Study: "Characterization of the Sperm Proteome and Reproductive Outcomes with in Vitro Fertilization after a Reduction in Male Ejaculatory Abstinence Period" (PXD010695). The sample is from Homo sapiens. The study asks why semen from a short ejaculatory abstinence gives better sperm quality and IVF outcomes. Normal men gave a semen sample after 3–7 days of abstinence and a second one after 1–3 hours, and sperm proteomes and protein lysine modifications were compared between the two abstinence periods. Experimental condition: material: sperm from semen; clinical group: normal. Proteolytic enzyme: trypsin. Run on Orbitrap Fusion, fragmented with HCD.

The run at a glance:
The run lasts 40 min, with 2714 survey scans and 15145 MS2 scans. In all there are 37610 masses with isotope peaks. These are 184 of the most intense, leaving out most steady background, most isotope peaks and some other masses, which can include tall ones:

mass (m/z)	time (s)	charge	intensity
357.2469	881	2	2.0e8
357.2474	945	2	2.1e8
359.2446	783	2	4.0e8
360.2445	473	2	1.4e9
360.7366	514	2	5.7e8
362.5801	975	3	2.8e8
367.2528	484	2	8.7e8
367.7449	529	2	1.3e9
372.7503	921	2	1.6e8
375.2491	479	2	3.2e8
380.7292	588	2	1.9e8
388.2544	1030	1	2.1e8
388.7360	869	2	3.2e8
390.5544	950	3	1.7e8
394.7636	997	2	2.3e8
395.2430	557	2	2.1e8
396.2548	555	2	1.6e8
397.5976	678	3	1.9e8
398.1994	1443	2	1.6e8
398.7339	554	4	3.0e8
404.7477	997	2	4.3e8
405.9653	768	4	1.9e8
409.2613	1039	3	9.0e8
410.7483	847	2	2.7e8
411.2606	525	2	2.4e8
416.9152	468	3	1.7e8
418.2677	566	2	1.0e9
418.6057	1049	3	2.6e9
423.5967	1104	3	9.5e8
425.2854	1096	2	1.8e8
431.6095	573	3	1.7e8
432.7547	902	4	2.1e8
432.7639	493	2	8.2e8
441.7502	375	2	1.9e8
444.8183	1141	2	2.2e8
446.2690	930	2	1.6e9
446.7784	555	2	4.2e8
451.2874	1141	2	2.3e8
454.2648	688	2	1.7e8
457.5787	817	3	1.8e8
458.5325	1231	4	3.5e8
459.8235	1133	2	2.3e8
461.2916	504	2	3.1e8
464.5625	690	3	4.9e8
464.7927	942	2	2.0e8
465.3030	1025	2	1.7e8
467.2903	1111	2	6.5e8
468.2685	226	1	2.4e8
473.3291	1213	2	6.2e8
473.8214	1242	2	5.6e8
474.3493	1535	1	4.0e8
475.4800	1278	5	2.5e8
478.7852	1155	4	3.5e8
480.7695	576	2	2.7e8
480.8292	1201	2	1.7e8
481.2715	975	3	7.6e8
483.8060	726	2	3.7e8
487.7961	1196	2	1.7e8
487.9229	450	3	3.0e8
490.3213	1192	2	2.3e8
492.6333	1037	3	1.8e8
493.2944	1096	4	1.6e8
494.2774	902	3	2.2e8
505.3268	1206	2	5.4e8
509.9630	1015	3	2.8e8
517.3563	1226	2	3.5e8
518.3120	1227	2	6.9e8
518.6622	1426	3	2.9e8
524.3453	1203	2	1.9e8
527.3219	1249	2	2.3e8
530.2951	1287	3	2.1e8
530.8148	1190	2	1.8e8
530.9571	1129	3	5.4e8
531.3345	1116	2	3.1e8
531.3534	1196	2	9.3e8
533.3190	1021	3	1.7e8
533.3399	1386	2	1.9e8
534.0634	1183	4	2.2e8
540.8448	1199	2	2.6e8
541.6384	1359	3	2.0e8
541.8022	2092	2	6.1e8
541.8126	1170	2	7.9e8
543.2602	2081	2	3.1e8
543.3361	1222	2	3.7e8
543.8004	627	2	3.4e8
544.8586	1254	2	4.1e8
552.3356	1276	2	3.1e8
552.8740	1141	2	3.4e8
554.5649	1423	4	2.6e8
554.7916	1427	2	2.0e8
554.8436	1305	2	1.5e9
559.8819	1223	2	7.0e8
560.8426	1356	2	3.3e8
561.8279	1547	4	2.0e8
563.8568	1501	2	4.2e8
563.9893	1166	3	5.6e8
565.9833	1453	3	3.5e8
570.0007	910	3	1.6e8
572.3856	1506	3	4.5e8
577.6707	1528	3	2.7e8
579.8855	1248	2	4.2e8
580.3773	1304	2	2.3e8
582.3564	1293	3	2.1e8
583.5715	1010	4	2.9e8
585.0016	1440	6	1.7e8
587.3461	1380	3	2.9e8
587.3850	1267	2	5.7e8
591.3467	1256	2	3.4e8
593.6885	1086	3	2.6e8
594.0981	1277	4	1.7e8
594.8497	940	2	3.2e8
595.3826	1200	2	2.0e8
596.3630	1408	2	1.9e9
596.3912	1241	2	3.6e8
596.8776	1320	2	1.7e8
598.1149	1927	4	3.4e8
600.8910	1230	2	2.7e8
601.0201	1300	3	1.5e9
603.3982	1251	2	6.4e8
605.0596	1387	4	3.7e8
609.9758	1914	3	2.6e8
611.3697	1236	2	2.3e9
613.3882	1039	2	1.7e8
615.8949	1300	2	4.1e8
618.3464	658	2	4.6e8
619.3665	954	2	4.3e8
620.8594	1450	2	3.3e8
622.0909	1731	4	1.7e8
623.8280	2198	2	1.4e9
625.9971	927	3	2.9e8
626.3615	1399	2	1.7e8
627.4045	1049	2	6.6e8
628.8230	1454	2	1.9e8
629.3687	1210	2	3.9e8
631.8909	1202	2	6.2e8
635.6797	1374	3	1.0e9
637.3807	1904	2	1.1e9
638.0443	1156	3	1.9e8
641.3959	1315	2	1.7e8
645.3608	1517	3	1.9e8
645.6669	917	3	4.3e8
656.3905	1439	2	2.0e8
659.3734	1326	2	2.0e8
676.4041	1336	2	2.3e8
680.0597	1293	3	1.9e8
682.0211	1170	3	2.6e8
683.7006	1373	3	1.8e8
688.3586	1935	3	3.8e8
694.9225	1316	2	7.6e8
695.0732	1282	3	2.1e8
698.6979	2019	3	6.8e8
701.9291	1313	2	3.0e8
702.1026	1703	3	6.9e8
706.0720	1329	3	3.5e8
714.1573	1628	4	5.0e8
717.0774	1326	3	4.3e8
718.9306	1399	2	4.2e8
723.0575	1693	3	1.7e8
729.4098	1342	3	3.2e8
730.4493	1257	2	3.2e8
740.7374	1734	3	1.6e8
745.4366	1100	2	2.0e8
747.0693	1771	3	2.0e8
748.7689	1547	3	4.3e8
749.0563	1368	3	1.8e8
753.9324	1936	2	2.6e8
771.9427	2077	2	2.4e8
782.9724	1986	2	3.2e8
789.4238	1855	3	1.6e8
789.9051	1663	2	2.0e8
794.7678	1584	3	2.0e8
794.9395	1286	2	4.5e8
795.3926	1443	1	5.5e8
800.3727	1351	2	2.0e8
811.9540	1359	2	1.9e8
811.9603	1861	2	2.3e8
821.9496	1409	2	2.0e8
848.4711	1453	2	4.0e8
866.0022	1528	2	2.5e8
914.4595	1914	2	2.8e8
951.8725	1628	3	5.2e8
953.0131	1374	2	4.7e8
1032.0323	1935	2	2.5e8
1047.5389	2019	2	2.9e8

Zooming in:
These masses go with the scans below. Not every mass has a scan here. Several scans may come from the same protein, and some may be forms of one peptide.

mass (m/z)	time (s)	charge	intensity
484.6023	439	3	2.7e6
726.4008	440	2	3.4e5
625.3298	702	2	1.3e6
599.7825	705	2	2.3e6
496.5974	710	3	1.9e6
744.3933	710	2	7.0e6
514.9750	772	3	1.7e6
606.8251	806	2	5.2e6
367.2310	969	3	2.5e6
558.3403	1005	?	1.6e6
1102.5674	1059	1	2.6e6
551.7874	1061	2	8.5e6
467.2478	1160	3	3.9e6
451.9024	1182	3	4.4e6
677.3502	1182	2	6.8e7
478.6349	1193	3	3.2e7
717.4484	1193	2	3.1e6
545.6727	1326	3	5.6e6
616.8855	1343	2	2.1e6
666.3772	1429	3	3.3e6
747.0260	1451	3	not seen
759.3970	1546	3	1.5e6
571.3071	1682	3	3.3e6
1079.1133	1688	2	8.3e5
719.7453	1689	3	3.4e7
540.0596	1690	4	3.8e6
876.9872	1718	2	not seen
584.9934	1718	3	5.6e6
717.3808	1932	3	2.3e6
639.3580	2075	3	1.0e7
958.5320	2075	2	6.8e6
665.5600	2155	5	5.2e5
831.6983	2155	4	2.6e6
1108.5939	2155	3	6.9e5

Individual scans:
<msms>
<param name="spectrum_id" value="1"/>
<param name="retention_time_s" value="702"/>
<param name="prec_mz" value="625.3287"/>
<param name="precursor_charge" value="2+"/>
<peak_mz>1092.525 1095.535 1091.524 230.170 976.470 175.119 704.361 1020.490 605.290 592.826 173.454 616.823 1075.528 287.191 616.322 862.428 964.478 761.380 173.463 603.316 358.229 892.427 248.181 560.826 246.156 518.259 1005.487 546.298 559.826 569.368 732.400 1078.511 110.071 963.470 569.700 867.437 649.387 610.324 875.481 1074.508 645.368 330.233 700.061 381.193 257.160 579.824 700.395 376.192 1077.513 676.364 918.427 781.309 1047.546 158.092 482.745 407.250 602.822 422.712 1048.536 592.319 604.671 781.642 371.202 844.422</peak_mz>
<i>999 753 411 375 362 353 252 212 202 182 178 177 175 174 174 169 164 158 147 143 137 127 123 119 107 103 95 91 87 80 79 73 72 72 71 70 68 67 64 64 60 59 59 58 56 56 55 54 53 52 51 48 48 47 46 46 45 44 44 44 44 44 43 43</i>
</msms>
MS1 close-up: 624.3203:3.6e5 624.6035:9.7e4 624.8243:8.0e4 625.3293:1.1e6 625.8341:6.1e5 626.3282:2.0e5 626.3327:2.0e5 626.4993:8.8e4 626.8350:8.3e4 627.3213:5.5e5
Peak assignments:
tag ion	230.170
b8	976.470
y1	175.119
b5	704.361
b4	605.290
prec-H2O++ 13C	616.823
b1	287.191
prec-H2O++	616.322
b7	862.428
b6	761.380
b2	358.229
y8	892.427
b3	518.259
y5	546.298
y7	732.400
y9	963.470
y6	645.368
a2	330.233
y2-NH3	257.160
a5	676.364
y1-NH3	158.092
y3-NH3	371.202
b7-H2O	844.422
Top hit: [+229.1629]-GAC[+57.0215]SVGTNVR
Chance of being right: 99%
Likely interfering peptide: [+229.1629]-GPPPAPEGGSR, charge 2, m/z 625.84; its peaks: y4 376.192, b5 649.387, y9 867.437, b7 875.481, y10 964.478

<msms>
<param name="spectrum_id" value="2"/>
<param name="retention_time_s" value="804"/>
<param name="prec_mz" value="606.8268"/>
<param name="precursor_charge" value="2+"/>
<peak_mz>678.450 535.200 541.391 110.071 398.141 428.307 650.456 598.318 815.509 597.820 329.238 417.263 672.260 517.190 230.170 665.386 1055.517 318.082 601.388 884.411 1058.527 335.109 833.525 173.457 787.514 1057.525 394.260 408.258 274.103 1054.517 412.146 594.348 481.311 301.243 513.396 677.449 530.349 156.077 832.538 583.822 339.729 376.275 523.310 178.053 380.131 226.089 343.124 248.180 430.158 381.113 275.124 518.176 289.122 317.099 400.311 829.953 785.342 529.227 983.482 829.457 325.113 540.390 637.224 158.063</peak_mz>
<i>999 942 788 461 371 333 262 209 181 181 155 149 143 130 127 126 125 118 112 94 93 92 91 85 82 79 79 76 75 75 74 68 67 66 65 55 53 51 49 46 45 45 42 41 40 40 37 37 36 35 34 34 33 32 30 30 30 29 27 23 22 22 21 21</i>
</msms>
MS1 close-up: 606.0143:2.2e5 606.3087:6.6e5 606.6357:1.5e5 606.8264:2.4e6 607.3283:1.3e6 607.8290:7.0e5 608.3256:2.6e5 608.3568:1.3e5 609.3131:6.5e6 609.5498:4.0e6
Peak assignments: -
Top hit: unknown

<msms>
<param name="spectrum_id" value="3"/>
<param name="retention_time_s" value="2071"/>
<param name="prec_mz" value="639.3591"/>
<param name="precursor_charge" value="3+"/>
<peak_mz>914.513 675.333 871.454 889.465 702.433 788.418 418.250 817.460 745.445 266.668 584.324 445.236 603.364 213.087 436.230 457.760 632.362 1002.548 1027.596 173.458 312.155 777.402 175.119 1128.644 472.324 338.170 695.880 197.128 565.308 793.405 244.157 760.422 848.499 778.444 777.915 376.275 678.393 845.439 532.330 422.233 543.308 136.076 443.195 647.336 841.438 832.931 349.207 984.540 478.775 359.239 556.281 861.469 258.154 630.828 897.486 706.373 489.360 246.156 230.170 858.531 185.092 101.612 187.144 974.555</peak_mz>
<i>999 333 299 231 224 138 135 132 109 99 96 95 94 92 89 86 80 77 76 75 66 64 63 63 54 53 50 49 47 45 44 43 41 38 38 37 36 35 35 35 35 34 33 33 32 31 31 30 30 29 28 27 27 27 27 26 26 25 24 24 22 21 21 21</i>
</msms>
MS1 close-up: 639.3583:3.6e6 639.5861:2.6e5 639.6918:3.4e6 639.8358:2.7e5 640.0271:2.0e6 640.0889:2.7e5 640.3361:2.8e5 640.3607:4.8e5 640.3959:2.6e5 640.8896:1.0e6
Peak assignments:
y8	914.513
b4	675.333
b6-H2O	871.454
b6	889.465
y6	702.433
b5	788.418
b2	418.250
y7	817.460
y5	603.364
internal PD	213.087
y8++	457.760
b7	1002.548
y9	1027.596
internal PDV	312.155
y1	175.119
y10	1128.644
y4	472.324
a5	760.422
internal PDVM	443.195
a4	647.336
b7-H2O	984.540
y3	359.239
internal PDVML	556.281
a6	861.469
y8-NH3	897.486
y2	246.156
tag ion	230.170
internal SP	185.092
a7	974.555
Top hit: [+229.1629]-TSPC[+57.0215]LTLPDVMLLAR
Chance of being right: 99%

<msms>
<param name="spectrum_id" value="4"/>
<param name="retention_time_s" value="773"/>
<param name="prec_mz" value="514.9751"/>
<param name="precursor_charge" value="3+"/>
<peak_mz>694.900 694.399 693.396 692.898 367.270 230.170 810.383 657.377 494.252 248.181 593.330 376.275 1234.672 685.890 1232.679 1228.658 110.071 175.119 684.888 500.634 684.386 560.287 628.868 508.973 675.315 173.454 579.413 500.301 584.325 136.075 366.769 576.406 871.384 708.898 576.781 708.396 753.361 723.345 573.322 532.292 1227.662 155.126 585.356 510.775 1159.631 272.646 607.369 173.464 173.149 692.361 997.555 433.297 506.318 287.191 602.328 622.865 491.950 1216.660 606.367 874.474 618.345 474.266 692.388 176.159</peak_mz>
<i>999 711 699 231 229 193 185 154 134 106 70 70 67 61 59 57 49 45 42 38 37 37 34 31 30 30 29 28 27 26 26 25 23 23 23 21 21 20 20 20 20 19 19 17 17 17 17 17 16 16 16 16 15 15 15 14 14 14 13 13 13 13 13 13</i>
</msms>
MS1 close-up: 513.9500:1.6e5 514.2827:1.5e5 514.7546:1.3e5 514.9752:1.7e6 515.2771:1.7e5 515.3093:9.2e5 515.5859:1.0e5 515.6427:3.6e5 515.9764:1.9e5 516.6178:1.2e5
Peak assignments:
y2++	367.270
tag ion	230.170
b6	810.383
y1	376.275
y7++	628.868
prec-H2O+++	508.973
b7++	584.325
imm. Y	136.075
b4	532.292
y6++	585.356
y4++	506.318
b1	287.191
Top hit: [+229.1629]-GSGTYDK[+229.1629]K[+229.1629]
Chance of being right: 90%

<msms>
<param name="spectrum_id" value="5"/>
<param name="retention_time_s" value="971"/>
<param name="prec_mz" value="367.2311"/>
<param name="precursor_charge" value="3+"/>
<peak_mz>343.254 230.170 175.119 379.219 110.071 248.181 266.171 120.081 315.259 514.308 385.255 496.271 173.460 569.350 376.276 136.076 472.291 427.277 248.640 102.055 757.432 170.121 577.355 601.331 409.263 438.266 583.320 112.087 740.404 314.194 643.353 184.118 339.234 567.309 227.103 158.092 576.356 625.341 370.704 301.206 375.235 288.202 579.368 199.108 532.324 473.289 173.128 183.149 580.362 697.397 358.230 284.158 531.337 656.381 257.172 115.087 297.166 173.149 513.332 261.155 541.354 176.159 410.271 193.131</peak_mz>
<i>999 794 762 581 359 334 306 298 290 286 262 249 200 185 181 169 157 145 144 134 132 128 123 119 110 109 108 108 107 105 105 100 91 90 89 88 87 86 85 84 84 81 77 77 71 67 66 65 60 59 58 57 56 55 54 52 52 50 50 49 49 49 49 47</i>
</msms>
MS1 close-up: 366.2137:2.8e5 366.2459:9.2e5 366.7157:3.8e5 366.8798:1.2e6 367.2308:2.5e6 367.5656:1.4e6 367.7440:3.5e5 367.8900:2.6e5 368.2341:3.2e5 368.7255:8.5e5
Peak assignments:
b1	343.254
tag ion	230.170
y1	175.119
y6++	379.219
y4++	266.171
a1	315.259
y4-NH3	514.308
b3	569.350
y3-NH3	427.277
imm. E	102.055
y6	757.432
internal PESLR	583.320
imm. R-NH3	112.087
y6-NH3	740.404
y2-NH3	314.194
y5-NH3	643.353
internal PE	227.103
y1-NH3	158.092
y6-NH3++	370.704
internal PE-CO	199.108
y4	531.337
b4	656.381
a3	541.354
Top hit: [+229.1629]-LPESLRR
Chance of being right: 60%
Alternative assignments: [+229.1629]-IPESLRR - 30%

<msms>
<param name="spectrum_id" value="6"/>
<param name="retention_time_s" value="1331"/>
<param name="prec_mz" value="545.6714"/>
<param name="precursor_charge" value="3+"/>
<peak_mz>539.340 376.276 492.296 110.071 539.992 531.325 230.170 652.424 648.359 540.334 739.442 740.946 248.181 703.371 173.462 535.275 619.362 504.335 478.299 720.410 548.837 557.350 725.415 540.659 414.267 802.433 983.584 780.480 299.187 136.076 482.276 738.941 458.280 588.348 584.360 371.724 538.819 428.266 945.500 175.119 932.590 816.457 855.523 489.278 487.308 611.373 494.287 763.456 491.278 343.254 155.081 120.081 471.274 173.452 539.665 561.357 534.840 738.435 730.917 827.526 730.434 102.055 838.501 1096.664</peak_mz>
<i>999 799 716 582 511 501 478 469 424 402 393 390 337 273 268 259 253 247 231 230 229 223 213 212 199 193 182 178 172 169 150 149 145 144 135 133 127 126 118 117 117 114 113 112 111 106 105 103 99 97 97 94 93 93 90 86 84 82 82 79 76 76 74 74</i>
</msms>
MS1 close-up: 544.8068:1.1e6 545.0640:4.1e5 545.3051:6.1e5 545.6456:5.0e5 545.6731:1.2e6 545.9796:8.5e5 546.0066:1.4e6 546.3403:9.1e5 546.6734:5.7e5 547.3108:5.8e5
Peak assignments:
y2	539.340
y1	376.276
b6++	492.296
prec-NH3+++	539.992
tag ion	230.170
y3	652.424
b7++	548.837
b4-NH3	725.415
b6	983.584
y4	780.480
imm. Y	136.076
b4++	371.724
b5++	428.266
b5	855.523
b3-NH3	611.373
y4-NH3	763.456
prec-H2O+++	539.665
a5	827.526
imm. E	102.055
b5-NH3	838.501
b7	1096.664
Top hit: [+229.1629]-RLENLQIYK[+229.1629]
Chance of being right: 98%

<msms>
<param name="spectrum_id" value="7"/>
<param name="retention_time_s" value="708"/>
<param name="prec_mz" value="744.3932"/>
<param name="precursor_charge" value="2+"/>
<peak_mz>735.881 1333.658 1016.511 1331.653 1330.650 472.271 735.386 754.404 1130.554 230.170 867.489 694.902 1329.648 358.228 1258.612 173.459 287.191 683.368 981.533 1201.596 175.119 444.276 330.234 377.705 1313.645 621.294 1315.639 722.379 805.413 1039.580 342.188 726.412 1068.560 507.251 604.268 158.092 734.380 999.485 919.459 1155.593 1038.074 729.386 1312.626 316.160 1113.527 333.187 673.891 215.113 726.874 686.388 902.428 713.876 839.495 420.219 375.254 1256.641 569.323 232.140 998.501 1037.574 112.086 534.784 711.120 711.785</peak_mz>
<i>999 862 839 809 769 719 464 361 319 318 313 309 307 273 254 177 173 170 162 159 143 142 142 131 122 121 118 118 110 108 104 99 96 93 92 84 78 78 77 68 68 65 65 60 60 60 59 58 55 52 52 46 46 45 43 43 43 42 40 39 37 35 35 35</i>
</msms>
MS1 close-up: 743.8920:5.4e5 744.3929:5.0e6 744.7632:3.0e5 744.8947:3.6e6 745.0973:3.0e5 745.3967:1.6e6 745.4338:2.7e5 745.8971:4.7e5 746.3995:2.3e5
Peak assignments:
prec-NH3++	735.881
y10	1016.511
b3	472.271
prec-H2O++	735.386
b6	754.404
y11	1130.554
tag ion	230.170
b7	867.489
b2	358.228
b1	287.191
b5	683.368
b8	981.533
y12	1201.596
y1	175.119
a3	444.276
a2	330.234
y6	621.294
y8	805.413
a6	726.412
b9	1068.560
y5	507.251
y6-NH3	604.268
y1-NH3	158.092
y7	734.380
y10-NH3	999.485
y9	919.459
b10	1155.593
y3-NH3	316.160
y11-NH3	1113.527
y3	333.187
y2-NH3	215.113
y9-NH3	902.428
a7	839.495
y4	420.219
b11	1256.641
b4	569.323
y2	232.140
y10-H2O	998.501
imm. R-NH3	112.086
Top hit: [+229.1629]-GANPNAINSSTGR
Chance of being right: 99%

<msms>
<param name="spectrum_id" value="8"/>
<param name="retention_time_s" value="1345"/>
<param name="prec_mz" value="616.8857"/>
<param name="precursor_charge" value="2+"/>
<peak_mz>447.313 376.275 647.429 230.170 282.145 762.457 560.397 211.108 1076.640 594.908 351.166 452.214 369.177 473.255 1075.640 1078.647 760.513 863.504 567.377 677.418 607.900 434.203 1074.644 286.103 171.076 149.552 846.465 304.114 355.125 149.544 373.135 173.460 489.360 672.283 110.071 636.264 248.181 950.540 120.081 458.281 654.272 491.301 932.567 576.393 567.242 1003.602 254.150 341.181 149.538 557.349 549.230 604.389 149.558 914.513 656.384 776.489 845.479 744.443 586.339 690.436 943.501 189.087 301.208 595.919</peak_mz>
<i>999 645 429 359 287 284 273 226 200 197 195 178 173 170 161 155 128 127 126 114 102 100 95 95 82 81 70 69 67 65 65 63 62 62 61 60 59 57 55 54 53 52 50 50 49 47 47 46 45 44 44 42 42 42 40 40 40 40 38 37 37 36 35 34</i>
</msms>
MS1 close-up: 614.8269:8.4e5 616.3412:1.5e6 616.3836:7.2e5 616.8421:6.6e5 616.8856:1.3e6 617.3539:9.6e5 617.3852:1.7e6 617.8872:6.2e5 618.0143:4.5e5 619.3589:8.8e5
Peak assignments:
y1	376.275
y4	647.429
tag ion	230.170
b3	473.255
y5	760.513
y2	489.360
y7	932.567
y3	576.393
b4	586.339
b1	301.208
Top hit: [+229.1629]-AGDLASLK[+229.1629]
Chance of being right: 99%

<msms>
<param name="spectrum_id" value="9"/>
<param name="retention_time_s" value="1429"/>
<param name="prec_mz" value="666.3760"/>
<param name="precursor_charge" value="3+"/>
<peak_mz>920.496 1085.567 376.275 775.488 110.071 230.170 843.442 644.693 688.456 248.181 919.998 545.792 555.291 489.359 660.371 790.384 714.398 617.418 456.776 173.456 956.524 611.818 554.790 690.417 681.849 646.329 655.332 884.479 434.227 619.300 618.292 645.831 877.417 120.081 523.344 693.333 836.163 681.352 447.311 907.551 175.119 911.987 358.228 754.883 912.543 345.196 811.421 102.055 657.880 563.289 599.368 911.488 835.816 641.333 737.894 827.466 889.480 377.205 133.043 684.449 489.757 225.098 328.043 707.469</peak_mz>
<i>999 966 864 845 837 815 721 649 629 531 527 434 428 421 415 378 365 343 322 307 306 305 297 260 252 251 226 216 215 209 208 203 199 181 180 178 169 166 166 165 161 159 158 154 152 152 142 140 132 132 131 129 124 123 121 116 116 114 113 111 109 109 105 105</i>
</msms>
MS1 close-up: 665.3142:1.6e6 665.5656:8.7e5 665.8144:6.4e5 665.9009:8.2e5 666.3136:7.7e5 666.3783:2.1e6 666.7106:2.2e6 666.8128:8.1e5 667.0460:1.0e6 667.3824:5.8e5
Peak assignments:
b7	1085.567
y1	376.275
y5	775.488
imm. H	110.071
tag ion	230.170
b5	843.442
y4	688.456
y2	489.359
prec-H2O+++	660.371
b4	714.398
y3	617.418
y6++	456.776
b6	956.524
b8++	611.818
b10-H2O++	681.849
b9-H2O++	646.329
b9++	655.332
b1	358.228
b11++	754.883
y6	912.543
b12++	811.421
imm. E	102.055
b3	599.368
internal HS	225.098
Top hit: [+229.1629]-QLQDEIEHSAQLK[+229.1629]
Chance of being right: 99%

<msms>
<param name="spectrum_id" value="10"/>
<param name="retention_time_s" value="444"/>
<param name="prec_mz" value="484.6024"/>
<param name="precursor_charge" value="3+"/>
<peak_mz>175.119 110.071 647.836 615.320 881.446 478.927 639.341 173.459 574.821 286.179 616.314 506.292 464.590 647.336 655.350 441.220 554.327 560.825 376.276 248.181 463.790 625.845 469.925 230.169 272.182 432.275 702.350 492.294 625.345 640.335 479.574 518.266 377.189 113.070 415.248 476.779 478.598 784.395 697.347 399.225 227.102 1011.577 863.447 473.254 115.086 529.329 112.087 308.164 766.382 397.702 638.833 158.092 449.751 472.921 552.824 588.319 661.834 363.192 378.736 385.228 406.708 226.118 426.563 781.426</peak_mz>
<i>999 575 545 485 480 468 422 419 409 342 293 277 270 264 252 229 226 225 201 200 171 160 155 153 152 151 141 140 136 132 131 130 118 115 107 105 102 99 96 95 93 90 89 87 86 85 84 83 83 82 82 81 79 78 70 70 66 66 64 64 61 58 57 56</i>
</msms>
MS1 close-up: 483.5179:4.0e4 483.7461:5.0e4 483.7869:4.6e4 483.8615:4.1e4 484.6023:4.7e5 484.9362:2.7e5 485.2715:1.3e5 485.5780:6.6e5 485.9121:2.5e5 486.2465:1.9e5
Peak assignments:
y1	175.119
imm. H	110.071
y7	881.446
prec-NH3+++	478.927
b9++	639.341
b8++	574.821
b3++	286.179
b7++	506.292
y5	655.350
y3	441.220
b3-NH3	554.327
tag ion	230.169
b2	415.248
prec-H2O+++	478.598
y6	784.395
b5++	399.225
internal PE	227.102
b7	1011.577
imm. R-NH3	112.087
y6-H2O	766.382
y1-NH3	158.092
b6++	449.751
Top hit: [+229.1629]-GQRPETLHER
Chance of being right: 99%

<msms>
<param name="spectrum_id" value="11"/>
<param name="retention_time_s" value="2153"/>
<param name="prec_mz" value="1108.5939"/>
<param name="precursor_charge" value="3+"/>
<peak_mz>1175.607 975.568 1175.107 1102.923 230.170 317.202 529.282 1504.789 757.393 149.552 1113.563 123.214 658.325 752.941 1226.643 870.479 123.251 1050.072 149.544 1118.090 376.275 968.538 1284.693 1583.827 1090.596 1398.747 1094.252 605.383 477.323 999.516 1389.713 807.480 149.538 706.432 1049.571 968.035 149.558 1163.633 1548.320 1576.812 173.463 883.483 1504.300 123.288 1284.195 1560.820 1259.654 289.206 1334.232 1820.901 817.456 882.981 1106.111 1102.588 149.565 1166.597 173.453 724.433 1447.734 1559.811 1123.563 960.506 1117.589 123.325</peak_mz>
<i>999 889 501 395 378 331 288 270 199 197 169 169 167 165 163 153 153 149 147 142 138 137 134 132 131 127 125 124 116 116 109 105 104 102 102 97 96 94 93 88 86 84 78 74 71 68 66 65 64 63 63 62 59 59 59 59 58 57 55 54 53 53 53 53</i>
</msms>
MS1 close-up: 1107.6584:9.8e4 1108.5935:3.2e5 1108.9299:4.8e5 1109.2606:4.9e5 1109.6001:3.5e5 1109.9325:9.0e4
Peak assignments:
b17++ 13C	1175.607
y8	975.568
b17++	1175.107
prec-NH3+++	1102.923
tag ion	230.170
b1	317.202
b3	529.282
b5	757.393
b8	1113.563
b4	658.325
y11++	752.941
b9	1226.643
b6	870.479
y16++ 13C	1050.072
y1	376.275
y15++ 13C	968.538
y20++ 13C	1284.693
y9	1090.596
y4	605.383
y2	477.323
b7	999.516
b10	1389.713
y6	807.480
y5	706.432
y16++	1049.571
y15++	968.035
y13++ 13C	883.483
y24++	1504.300
y20++	1284.195
b12 13C	1560.820
a1	289.206
y12++	817.456
y13++	882.981
y17++	1106.111
prec-H2O+++	1102.588
b17-NH3++	1166.597
y10++	724.433
b12	1559.811
b16++	1117.589
Top hit: [+229.1629]-SPDEVLENIYGLMEGK[+229.1629]DPATTGATK[+229.1629]
Chance of being right: 99%

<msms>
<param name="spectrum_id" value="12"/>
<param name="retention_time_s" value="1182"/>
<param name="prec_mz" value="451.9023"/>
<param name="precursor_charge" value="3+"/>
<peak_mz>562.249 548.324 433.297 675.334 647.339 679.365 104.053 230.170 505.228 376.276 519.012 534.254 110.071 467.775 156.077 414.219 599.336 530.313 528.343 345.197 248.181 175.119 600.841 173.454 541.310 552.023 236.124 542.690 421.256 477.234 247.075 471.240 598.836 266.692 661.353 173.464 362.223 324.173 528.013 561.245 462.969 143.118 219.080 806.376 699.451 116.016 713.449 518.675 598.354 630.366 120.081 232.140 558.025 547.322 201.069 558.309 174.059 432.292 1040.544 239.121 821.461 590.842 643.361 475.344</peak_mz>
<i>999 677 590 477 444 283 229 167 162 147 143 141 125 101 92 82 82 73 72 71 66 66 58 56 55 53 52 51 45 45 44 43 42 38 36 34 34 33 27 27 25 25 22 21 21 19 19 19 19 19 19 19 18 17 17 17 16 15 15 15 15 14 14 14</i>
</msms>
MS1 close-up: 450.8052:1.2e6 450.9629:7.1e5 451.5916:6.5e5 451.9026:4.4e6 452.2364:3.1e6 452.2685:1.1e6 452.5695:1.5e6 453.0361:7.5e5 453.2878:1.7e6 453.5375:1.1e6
Peak assignments:
b3	562.249
y3	548.324
y2	433.297
b4	675.334
a4	647.339
y4	679.365
imm. M	104.053
tag ion	230.170
b2	505.228
y1	376.276
a3	534.254
y3-H2O	530.313
b1	345.197
a2	477.234
internal MD	247.075
y4-H2O	661.353
internal MD-CO	219.080
b5	806.376
Top hit: [+229.1629]-DC[+57.0215]GIMDGK[+229.1629]
Chance of being right: 99%

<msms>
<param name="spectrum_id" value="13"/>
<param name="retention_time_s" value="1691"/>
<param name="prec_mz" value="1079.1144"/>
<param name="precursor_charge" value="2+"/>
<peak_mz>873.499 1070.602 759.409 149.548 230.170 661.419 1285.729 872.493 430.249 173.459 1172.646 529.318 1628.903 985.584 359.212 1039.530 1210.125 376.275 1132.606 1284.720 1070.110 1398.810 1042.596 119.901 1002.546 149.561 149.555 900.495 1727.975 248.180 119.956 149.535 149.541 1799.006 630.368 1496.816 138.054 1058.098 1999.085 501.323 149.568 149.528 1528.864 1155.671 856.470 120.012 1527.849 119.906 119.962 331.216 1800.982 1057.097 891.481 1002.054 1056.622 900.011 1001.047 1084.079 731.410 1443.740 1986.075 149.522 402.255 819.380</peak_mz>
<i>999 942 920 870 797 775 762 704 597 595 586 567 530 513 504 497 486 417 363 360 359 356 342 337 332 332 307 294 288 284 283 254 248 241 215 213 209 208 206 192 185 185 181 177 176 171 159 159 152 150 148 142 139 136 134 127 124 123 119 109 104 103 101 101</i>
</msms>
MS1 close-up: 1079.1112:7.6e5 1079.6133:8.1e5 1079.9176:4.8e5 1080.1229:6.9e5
Peak assignments:
y5	873.499
prec-NH3++	1070.602
b5	759.409
tag ion	230.170
y3	661.419
y9	1285.729
b6	872.493
b2	430.249
y8	1172.646
b3	529.318
y12	1628.903
b7	985.584
b1	359.212
y1	376.275
b10	1284.720
prec-H2O++	1070.110
y10	1398.810
b8	1042.596
y6	1002.546
y13	1727.975
y14	1799.006
b4	630.368
b12	1496.816
a3	501.323
y11 13C	1528.864
y5-NH3	856.470
y11	1527.849
a1	331.216
b14++	891.481
y14++	900.011
a5	731.410
a2	402.255
Top hit: [+229.1629]-EAVTEILGIEPDREK[+229.1629]
Chance of being right: 99%

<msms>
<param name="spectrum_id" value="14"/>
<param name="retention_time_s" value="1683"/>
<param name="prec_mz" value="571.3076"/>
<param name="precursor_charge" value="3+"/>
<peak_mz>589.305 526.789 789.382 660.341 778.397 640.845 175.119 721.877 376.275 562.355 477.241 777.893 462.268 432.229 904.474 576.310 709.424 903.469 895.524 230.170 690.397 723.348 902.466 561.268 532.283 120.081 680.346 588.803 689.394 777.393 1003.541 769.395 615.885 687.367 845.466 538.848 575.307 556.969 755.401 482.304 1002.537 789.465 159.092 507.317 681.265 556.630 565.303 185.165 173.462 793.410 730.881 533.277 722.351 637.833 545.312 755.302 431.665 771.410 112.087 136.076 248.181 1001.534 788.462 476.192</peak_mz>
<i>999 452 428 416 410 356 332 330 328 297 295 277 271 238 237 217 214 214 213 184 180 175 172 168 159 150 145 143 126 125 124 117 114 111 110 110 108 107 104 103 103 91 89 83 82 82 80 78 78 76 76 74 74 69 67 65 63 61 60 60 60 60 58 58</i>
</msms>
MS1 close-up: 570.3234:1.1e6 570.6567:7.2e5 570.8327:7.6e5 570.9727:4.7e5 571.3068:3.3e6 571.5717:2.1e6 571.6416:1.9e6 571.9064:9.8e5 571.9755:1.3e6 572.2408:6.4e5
Peak assignments: -
Top hit: no peptide assigned

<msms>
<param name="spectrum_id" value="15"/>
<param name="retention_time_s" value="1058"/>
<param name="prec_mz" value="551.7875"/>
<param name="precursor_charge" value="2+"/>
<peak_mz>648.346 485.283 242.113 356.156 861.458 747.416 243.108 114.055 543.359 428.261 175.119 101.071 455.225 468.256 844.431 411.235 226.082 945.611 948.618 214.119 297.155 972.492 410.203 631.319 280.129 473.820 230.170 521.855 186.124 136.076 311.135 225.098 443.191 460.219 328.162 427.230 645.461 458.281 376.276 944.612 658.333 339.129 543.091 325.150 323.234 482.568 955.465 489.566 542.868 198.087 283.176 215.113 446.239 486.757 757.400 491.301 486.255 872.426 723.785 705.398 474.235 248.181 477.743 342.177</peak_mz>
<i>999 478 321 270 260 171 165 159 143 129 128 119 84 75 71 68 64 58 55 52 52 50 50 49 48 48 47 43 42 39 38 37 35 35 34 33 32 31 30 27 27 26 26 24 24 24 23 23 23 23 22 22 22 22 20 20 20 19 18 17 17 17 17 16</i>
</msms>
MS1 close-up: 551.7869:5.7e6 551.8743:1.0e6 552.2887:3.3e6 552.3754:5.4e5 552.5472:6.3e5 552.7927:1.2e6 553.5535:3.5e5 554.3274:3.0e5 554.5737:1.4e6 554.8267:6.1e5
Peak assignments:
y6	648.346
y5	485.283
b2	242.113
b3	356.156
y8	861.458
y7	747.416
internal QN	243.108
b1	114.055
y4	428.261
y1	175.119
imm. Q	101.071
b4	455.225
y5-NH3	468.256
y8-NH3	844.431
y4-NH3	411.235
a2	214.119
y9-NH3	972.492
y6-NH3	631.319
imm. Y	136.076
a3	328.162
a4	427.230
b3-NH3	339.129
internal QN-CO	215.113
internal QNV	342.177
Top hit: [+42.0106]-AQNVYGPGVR
Chance of being right: 99%

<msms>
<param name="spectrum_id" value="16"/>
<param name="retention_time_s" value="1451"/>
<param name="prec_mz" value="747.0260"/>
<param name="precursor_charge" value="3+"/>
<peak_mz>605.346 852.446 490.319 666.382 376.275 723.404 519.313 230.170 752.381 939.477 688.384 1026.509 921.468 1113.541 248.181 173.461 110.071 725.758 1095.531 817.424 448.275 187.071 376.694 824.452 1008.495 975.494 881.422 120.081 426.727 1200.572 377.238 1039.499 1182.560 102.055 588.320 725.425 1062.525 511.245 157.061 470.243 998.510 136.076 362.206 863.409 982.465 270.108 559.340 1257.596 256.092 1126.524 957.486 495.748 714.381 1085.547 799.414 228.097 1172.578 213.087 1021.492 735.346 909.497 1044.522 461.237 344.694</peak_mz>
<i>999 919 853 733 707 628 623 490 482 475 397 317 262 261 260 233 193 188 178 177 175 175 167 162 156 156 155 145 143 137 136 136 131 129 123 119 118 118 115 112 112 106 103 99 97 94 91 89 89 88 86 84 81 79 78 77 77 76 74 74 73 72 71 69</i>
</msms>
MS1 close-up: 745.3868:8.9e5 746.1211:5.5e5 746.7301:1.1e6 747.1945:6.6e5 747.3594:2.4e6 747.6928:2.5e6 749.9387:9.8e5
Peak assignments:
y3	605.346
b6	852.446
y2	490.319
b4	666.382
y1	376.275
b5	723.404
b3	519.313
tag ion	230.170
y4	752.381
b7	939.477
y4-CH4SO	688.384
b8	1026.509
b7-H2O	921.468
b9	1113.541
b9-H2O	1095.531
y5-CH4SO	817.424
b2	448.275
internal GE	187.071
y4++	376.694
a6	824.452
b8-H2O	1008.495
y7-CH4SO	975.494
y5	881.422
imm. F	120.081
b10	1200.572
b1	377.238
y7	1039.499
b10-H2O	1182.560
imm. E	102.055
y3-NH3	588.320
y8-CH4SO	1062.525
y7-H2O++	511.245
a8	998.510
y5-H2O	863.409
y6	982.465
b11	1257.596
y8	1126.524
a9	1085.547
a10	1172.578
y4-CH4SO++	344.694
Top hit: [+229.1629]-FAAFGESSSSGTEM[+15.9949]N[+0.9840]NK[+229.1629]
Chance of being right: 95%
Alternative assignments: [+229.1629]-FAAFGESSSSGTEM[+15.9949]NN[+0.9840]K[+229.1629] - 5%

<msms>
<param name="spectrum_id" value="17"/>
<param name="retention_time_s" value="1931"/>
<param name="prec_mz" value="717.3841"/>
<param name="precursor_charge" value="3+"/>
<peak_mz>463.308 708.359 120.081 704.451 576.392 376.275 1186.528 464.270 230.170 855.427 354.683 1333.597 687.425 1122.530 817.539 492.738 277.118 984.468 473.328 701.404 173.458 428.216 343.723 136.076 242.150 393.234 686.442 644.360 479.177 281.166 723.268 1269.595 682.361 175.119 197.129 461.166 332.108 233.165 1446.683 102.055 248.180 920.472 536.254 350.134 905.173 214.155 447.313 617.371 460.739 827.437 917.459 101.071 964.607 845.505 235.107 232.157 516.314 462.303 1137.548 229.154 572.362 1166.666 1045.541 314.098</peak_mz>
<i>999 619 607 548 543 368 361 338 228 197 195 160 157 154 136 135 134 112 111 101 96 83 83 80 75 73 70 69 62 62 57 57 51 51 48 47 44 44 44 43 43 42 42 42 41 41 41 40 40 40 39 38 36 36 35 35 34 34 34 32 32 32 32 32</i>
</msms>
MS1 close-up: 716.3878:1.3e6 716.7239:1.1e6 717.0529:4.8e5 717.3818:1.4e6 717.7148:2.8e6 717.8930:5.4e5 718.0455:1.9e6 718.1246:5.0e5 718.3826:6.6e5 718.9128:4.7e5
Peak assignments:
y2	463.308
b4	708.359
imm. F	120.081
y4	704.451
y3	576.392
y1	376.275
b8	1186.528
b2	464.270
tag ion	230.170
b5	855.427
b9	1333.597
y4-NH3	687.425
b8-CH4SO	1122.530
y5	817.539
internal FE	277.118
b6	984.468
y4-H2O++	343.723
imm. Y	136.076
internal IQ	242.150
b1	393.234
y4-H2O	686.442
b4-CH4SO	644.360
internal FESD	479.177
internal PM[+15.9949]FESD	723.268
b9-CH4SO	1269.595
internal ESD	332.108
b10	1446.683
imm. E	102.055
b6-CH4SO	920.472
internal SDF	350.134
internal IQ-CO	214.155
a5	827.437
imm. Q	101.071
y6	964.607
y2++	232.157
y8	1166.666
internal ESD-H2O	314.098
Top hit: [+229.1629]-YAPM[+15.9949]FESDFIQISK[+229.1629]
Chance of being right: 99%

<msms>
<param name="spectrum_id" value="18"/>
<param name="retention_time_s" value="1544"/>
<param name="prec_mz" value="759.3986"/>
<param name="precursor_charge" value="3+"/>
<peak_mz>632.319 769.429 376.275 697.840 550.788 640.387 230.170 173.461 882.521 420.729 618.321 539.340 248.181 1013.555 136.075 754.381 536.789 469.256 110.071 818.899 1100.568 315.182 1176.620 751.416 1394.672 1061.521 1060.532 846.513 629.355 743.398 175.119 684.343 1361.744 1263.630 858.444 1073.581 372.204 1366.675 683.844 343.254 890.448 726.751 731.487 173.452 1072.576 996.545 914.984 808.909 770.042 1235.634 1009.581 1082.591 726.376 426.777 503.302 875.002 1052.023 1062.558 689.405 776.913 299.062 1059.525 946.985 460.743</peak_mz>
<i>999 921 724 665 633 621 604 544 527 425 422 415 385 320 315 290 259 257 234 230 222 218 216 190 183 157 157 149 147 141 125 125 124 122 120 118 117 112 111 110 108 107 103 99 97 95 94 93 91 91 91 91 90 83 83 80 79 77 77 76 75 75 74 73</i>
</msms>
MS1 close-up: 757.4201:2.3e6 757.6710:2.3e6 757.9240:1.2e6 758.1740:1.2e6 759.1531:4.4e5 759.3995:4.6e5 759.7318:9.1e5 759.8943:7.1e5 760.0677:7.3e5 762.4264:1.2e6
Peak assignments:
b9++	632.319
y4	769.429
y1	376.275
b10++	697.840
b8++	550.788
y3	640.387
tag ion	230.170
y5	882.521
b6++	420.729
y2	539.340
y6	1013.555
imm. Y	136.075
b11++	754.381
b7++	469.256
b12++	818.899
b8	1100.568
b3++	315.182
y7	1176.620
y4-H2O	751.416
b10	1394.672
b3	629.355
b5	743.398
b9	1263.630
a8 13C	1073.581
b5++	372.204
a10	1366.675
a8	1072.576
a9	1235.634
b5-NH3	726.376
b7-NH3++	460.743
Top hit: [+229.1629]-RQDGGPPYYMIETYK[+229.1629]
Chance of being right: 99%

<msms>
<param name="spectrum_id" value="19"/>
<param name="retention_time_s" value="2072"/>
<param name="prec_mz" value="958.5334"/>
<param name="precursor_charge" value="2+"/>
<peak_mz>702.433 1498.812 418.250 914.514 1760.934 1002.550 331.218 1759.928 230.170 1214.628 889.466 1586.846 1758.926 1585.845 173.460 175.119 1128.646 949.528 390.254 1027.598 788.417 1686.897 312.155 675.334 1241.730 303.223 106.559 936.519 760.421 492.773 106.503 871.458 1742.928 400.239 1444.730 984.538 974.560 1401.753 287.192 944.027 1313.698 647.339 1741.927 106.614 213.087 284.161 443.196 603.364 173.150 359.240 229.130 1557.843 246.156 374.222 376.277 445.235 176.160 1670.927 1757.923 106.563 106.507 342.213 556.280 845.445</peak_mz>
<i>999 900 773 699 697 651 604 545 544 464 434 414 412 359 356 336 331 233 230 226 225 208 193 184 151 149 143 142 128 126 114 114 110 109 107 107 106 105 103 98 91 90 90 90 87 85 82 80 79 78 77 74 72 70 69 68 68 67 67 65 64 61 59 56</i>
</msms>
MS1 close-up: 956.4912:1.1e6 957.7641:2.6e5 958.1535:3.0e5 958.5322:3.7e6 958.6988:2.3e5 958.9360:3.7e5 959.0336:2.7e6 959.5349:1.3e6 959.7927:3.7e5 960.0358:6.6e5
The same neutral mass as scan 3, in a different charge state and at about the same time. Recurring here: that scan's y1, y2, y3, y5, y6, y8, y9 and y10.
Peak assignments:
y6	702.433
y13	1498.812
b2	418.250
y8	914.514
b7	1002.550
b1	331.218
tag ion	230.170
b9	1214.628
b6	889.466
y14 13C	1586.846
y14	1585.845
y1	175.119
y10	1128.646
prec-H2O++	949.528
a2	390.254
y9	1027.598
b5	788.417
internal PDV	312.155
b4	675.334
y11	1241.730
a1	303.223
a5	760.421
b6-H2O	871.458
b2-H2O	400.239
b11	1444.730
b7-H2O	984.538
a7	974.560
y12	1401.753
b10	1313.698
a4	647.339
internal PD	213.087
internal PDVM	443.196
y5	603.364
y3	359.240
y2-NH3	229.130
y2	246.156
y3-NH3	342.213
internal PDVML	556.280
Top hit: [+229.1629]-TSPC[+57.0215]LTLPDVMLLAR
Chance of being right: 99%

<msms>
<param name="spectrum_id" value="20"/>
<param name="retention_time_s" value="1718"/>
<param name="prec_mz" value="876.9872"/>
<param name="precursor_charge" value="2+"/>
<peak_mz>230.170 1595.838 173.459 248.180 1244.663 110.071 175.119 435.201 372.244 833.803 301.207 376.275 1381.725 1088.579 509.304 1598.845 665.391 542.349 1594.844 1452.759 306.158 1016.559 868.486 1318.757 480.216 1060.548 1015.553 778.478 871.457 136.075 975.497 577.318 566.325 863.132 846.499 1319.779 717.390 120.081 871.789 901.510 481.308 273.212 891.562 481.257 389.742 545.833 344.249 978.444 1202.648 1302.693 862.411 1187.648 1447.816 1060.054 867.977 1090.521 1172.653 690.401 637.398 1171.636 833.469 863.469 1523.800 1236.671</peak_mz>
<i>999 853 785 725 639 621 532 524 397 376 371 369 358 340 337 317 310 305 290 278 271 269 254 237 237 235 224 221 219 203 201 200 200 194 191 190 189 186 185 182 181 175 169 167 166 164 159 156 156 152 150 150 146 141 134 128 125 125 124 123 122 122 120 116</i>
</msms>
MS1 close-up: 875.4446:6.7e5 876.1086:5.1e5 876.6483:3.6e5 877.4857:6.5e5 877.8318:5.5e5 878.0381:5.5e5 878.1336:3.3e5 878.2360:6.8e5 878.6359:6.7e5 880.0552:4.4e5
Peak assignments:
tag ion	230.170
y11	1244.663
imm. H	110.071
y1	175.119
y3	435.201
b2	372.244
b1	301.207
y12	1381.725
y9	1088.579
b3	509.304
b5	665.391
y13	1452.759
y2	306.158
prec-H2O++ 13C	868.486
b11	1318.757
b6	778.478
y8	975.497
b4	566.325
a3	481.308
a1	273.212
b7	891.562
b9++	545.833
a2	344.249
y7	862.411
y10	1187.648
b12	1447.816
prec-H2O++	867.977
a5	637.398
Top hit: [+229.1629]-AAHGVLLQALDEMR
Chance of being right: 99%

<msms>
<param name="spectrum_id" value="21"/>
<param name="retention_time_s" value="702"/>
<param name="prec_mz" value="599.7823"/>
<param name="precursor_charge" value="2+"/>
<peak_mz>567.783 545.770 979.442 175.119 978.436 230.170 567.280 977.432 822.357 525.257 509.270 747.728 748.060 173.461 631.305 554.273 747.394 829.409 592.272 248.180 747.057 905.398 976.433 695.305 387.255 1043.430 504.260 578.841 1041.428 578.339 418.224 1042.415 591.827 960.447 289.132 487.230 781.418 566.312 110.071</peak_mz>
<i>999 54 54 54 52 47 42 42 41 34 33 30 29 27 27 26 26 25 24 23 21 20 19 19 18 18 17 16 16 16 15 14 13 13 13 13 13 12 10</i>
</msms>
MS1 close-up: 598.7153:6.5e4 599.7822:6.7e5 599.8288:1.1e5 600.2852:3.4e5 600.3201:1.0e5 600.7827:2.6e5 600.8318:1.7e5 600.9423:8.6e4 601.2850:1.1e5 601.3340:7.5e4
Peak assignments:
prec-CH4SO++	567.783
y1	175.119
tag ion	230.170
y7	822.357
b4-CH4SO	631.305
b6-CH4SO	829.409
b4	695.305
y4	504.260
b7-CH4SO	960.447
y2-NH3	289.132
y4-NH3	487.230
Top hit: [+229.1629]-M[+15.9949]GC[+57.0215]TPTMR
Chance of being right: 90%

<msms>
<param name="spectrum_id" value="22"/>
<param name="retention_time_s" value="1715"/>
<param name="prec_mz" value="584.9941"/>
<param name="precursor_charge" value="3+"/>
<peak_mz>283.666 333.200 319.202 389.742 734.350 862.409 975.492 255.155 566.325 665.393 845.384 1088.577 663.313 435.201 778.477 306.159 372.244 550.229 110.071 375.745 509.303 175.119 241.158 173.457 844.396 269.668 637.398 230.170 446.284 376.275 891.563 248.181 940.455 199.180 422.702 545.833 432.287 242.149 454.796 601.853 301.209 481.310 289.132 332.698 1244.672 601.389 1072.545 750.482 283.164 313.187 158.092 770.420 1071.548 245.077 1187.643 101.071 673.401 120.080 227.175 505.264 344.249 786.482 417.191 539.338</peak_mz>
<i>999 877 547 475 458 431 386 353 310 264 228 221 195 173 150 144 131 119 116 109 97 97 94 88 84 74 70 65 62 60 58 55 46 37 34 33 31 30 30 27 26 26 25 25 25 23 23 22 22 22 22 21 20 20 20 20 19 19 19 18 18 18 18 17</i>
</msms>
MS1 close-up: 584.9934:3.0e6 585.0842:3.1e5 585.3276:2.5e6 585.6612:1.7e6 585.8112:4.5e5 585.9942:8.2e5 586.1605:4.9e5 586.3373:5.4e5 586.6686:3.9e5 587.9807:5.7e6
Same neutral mass as scan 20, at another charge and at about the same time. Recurring here: scan 20's y1, y2, y3, y7, y8, y9, y10 and y11.
Peak assignments:
b4++	283.666
b5++	333.200
b6++	389.742
y6	734.350
y7	862.409
y8	975.492
b3++	255.155
b4	566.325
b5	665.393
y7-NH3	845.384
y9	1088.577
y5	663.313
y3	435.201
b6	778.477
y2	306.159
b2	372.244
y4	550.229
imm. H	110.071
b3	509.303
y1	175.119
y7-H2O	844.396
a5	637.398
tag ion	230.170
b7++	446.284
b7	891.563
internal LL-CO	199.180
y7-H2O++	422.702
b9++	545.833
internal LQ	242.149
b1	301.209
a3	481.310
y2-NH3	289.132
y11	1244.672
y9-NH3 13C	1072.545
a6	750.482
internal LQA	313.187
y1-NH3	158.092
y9-NH3	1071.548
internal DE	245.077
y10	1187.643
imm. Q	101.071
internal LL	227.175
a2	344.249
y3-H2O	417.191
Top hit: [+229.1629]-AAHGVLLQALDEMR
Chance of being right: 99%

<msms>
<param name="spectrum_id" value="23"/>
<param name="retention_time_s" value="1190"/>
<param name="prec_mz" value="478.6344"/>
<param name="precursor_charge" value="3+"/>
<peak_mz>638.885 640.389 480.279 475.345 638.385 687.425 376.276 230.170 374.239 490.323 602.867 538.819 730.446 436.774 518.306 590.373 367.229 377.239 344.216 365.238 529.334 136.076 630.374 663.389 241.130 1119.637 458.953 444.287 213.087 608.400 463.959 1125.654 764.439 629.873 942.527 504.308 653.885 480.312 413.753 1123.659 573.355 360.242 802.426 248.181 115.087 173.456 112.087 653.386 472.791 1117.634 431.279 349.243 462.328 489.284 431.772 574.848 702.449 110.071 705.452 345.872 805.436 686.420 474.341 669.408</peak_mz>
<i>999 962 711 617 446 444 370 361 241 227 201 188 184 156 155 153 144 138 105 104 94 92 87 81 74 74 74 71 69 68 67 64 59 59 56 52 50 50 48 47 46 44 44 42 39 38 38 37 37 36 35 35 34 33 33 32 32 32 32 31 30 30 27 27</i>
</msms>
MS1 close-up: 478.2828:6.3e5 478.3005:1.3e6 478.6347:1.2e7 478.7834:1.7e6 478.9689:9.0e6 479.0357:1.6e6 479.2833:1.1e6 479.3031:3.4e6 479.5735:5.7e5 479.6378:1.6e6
Peak assignments:
b6++	480.279
y2	475.345
y4	687.425
y1	376.276
tag ion	230.170
b4++	374.239
b2	490.323
b4-NH3	730.446
y3	590.373
b1	377.239
y4++	344.216
b4-H2O++	365.238
y7++	529.334
internal PD	213.087
b6-NH3	942.527
b3-H2O	573.355
imm. R-NH3	112.087
y6++	472.791
a1	349.243
a2	462.328
y4-H2O	669.408
Top hit: [+229.1629]-FITRPDVK[+229.1629]
Chance of being right: 99%

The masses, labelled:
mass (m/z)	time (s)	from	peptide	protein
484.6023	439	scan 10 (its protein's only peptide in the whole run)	[+229.1629]-GQRPETLHER	TMEM97 (rests on one peptide)
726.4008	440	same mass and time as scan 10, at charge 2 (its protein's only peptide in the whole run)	[+229.1629]-GQRPETLHER	TMEM97 (rests on one peptide)
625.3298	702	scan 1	[+229.1629]-GAC[+57.0215]SVGTNVR	TBCD
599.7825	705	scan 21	[+229.1629]-M[+15.9949]GC[+57.0215]TPTMR	ANKEF1
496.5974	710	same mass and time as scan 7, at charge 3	[+229.1629]-GANPNAINSSTGR	ANKEF1
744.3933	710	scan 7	[+229.1629]-GANPNAINSSTGR	ANKEF1
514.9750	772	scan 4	[+229.1629]-GSGTYDK[+229.1629]K[+229.1629]	TPPP2
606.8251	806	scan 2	unknown	-
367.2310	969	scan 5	[+229.1629]-LPESLRR (I or L uncertain)	GALE (or a close relative)
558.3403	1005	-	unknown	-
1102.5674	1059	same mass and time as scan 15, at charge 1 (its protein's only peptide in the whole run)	[+42.0106]-AQNVYGPGVR	CFAP161 (rests on one peptide)
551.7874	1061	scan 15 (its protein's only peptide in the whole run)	[+42.0106]-AQNVYGPGVR	CFAP161 (rests on one peptide)
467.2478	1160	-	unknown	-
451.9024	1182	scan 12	[+229.1629]-DC[+57.0215]GIMDGK[+229.1629]	TPPP2
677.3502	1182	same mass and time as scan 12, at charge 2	[+229.1629]-DC[+57.0215]GIMDGK[+229.1629]	TPPP2
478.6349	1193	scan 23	[+229.1629]-FITRPDVK[+229.1629]	TBCD
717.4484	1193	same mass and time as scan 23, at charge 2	[+229.1629]-FITRPDVK[+229.1629]	TBCD
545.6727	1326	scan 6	[+229.1629]-RLENLQIYK[+229.1629]	ANKEF1
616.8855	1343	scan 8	[+229.1629]-AGDLASLK[+229.1629]	ANKEF1
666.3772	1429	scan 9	[+229.1629]-QLQDEIEHSAQLK[+229.1629]	OFD1
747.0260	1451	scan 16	[+229.1629]-FAAFGESSSSGTEM[+15.9949]N[+0.9840]NK[+229.1629] (site uncertain)	TPPP2
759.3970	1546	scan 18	[+229.1629]-RQDGGPPYYMIETYK[+229.1629]	ANKEF1
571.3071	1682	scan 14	unknown	-
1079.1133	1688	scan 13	[+229.1629]-EAVTEILGIEPDREK[+229.1629]	TSN
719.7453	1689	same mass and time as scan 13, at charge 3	[+229.1629]-EAVTEILGIEPDREK[+229.1629]	TSN
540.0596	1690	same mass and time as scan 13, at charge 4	[+229.1629]-EAVTEILGIEPDREK[+229.1629]	TSN
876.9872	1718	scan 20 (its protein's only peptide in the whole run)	[+229.1629]-AAHGVLLQALDEMR	IRGQ (rests on one peptide)
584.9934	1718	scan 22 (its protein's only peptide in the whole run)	[+229.1629]-AAHGVLLQALDEMR	IRGQ (rests on one peptide)
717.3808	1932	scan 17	[+229.1629]-YAPM[+15.9949]FESDFIQISK[+229.1629]	GARIN6
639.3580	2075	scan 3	[+229.1629]-TSPC[+57.0215]LTLPDVMLLAR	GARIN6
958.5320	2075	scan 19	[+229.1629]-TSPC[+57.0215]LTLPDVMLLAR	GARIN6
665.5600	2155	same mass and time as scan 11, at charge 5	[+229.1629]-SPDEVLENIYGLMEGK[+229.1629]DPATTGATK[+229.1629]	TPPP2
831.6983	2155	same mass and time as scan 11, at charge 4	[+229.1629]-SPDEVLENIYGLMEGK[+229.1629]DPATTGATK[+229.1629]	TPPP2
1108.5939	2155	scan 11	[+229.1629]-SPDEVLENIYGLMEGK[+229.1629]DPATTGATK[+229.1629]	TPPP2

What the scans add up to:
- Scans 1 and 23: 2 peptides of Tubulin-specific chaperone D (TBCD, Q9BTW9). These scans cover residues 214-221 and 455-464 of its 1192 residues.
- Scans 3, 17 and 19: 2 peptides of Golgi-associated RAB2 interactor protein 6 (GARIN6, Q8NEG0). These scans cover residues 42-55 and 76-90 of its 241 residues.
- Scans 4, 11, 12 and 16: 4 peptides of Tubulin polymerization-promoting protein family member 2 (TPPP2, P59282). These scans cover residues 12-28, 36-43, 86-110 and 161-168 of its 170 residues.
- Scans 6, 7, 8, 18 and 21: 5 peptides of Ankyrin repeat and EF-hand domain-containing protein 1 (ANKEF1, Q9NU02). These scans cover residues 7-15, 80-87, 174-186, 446-460 and 502-509 of its 776 residues.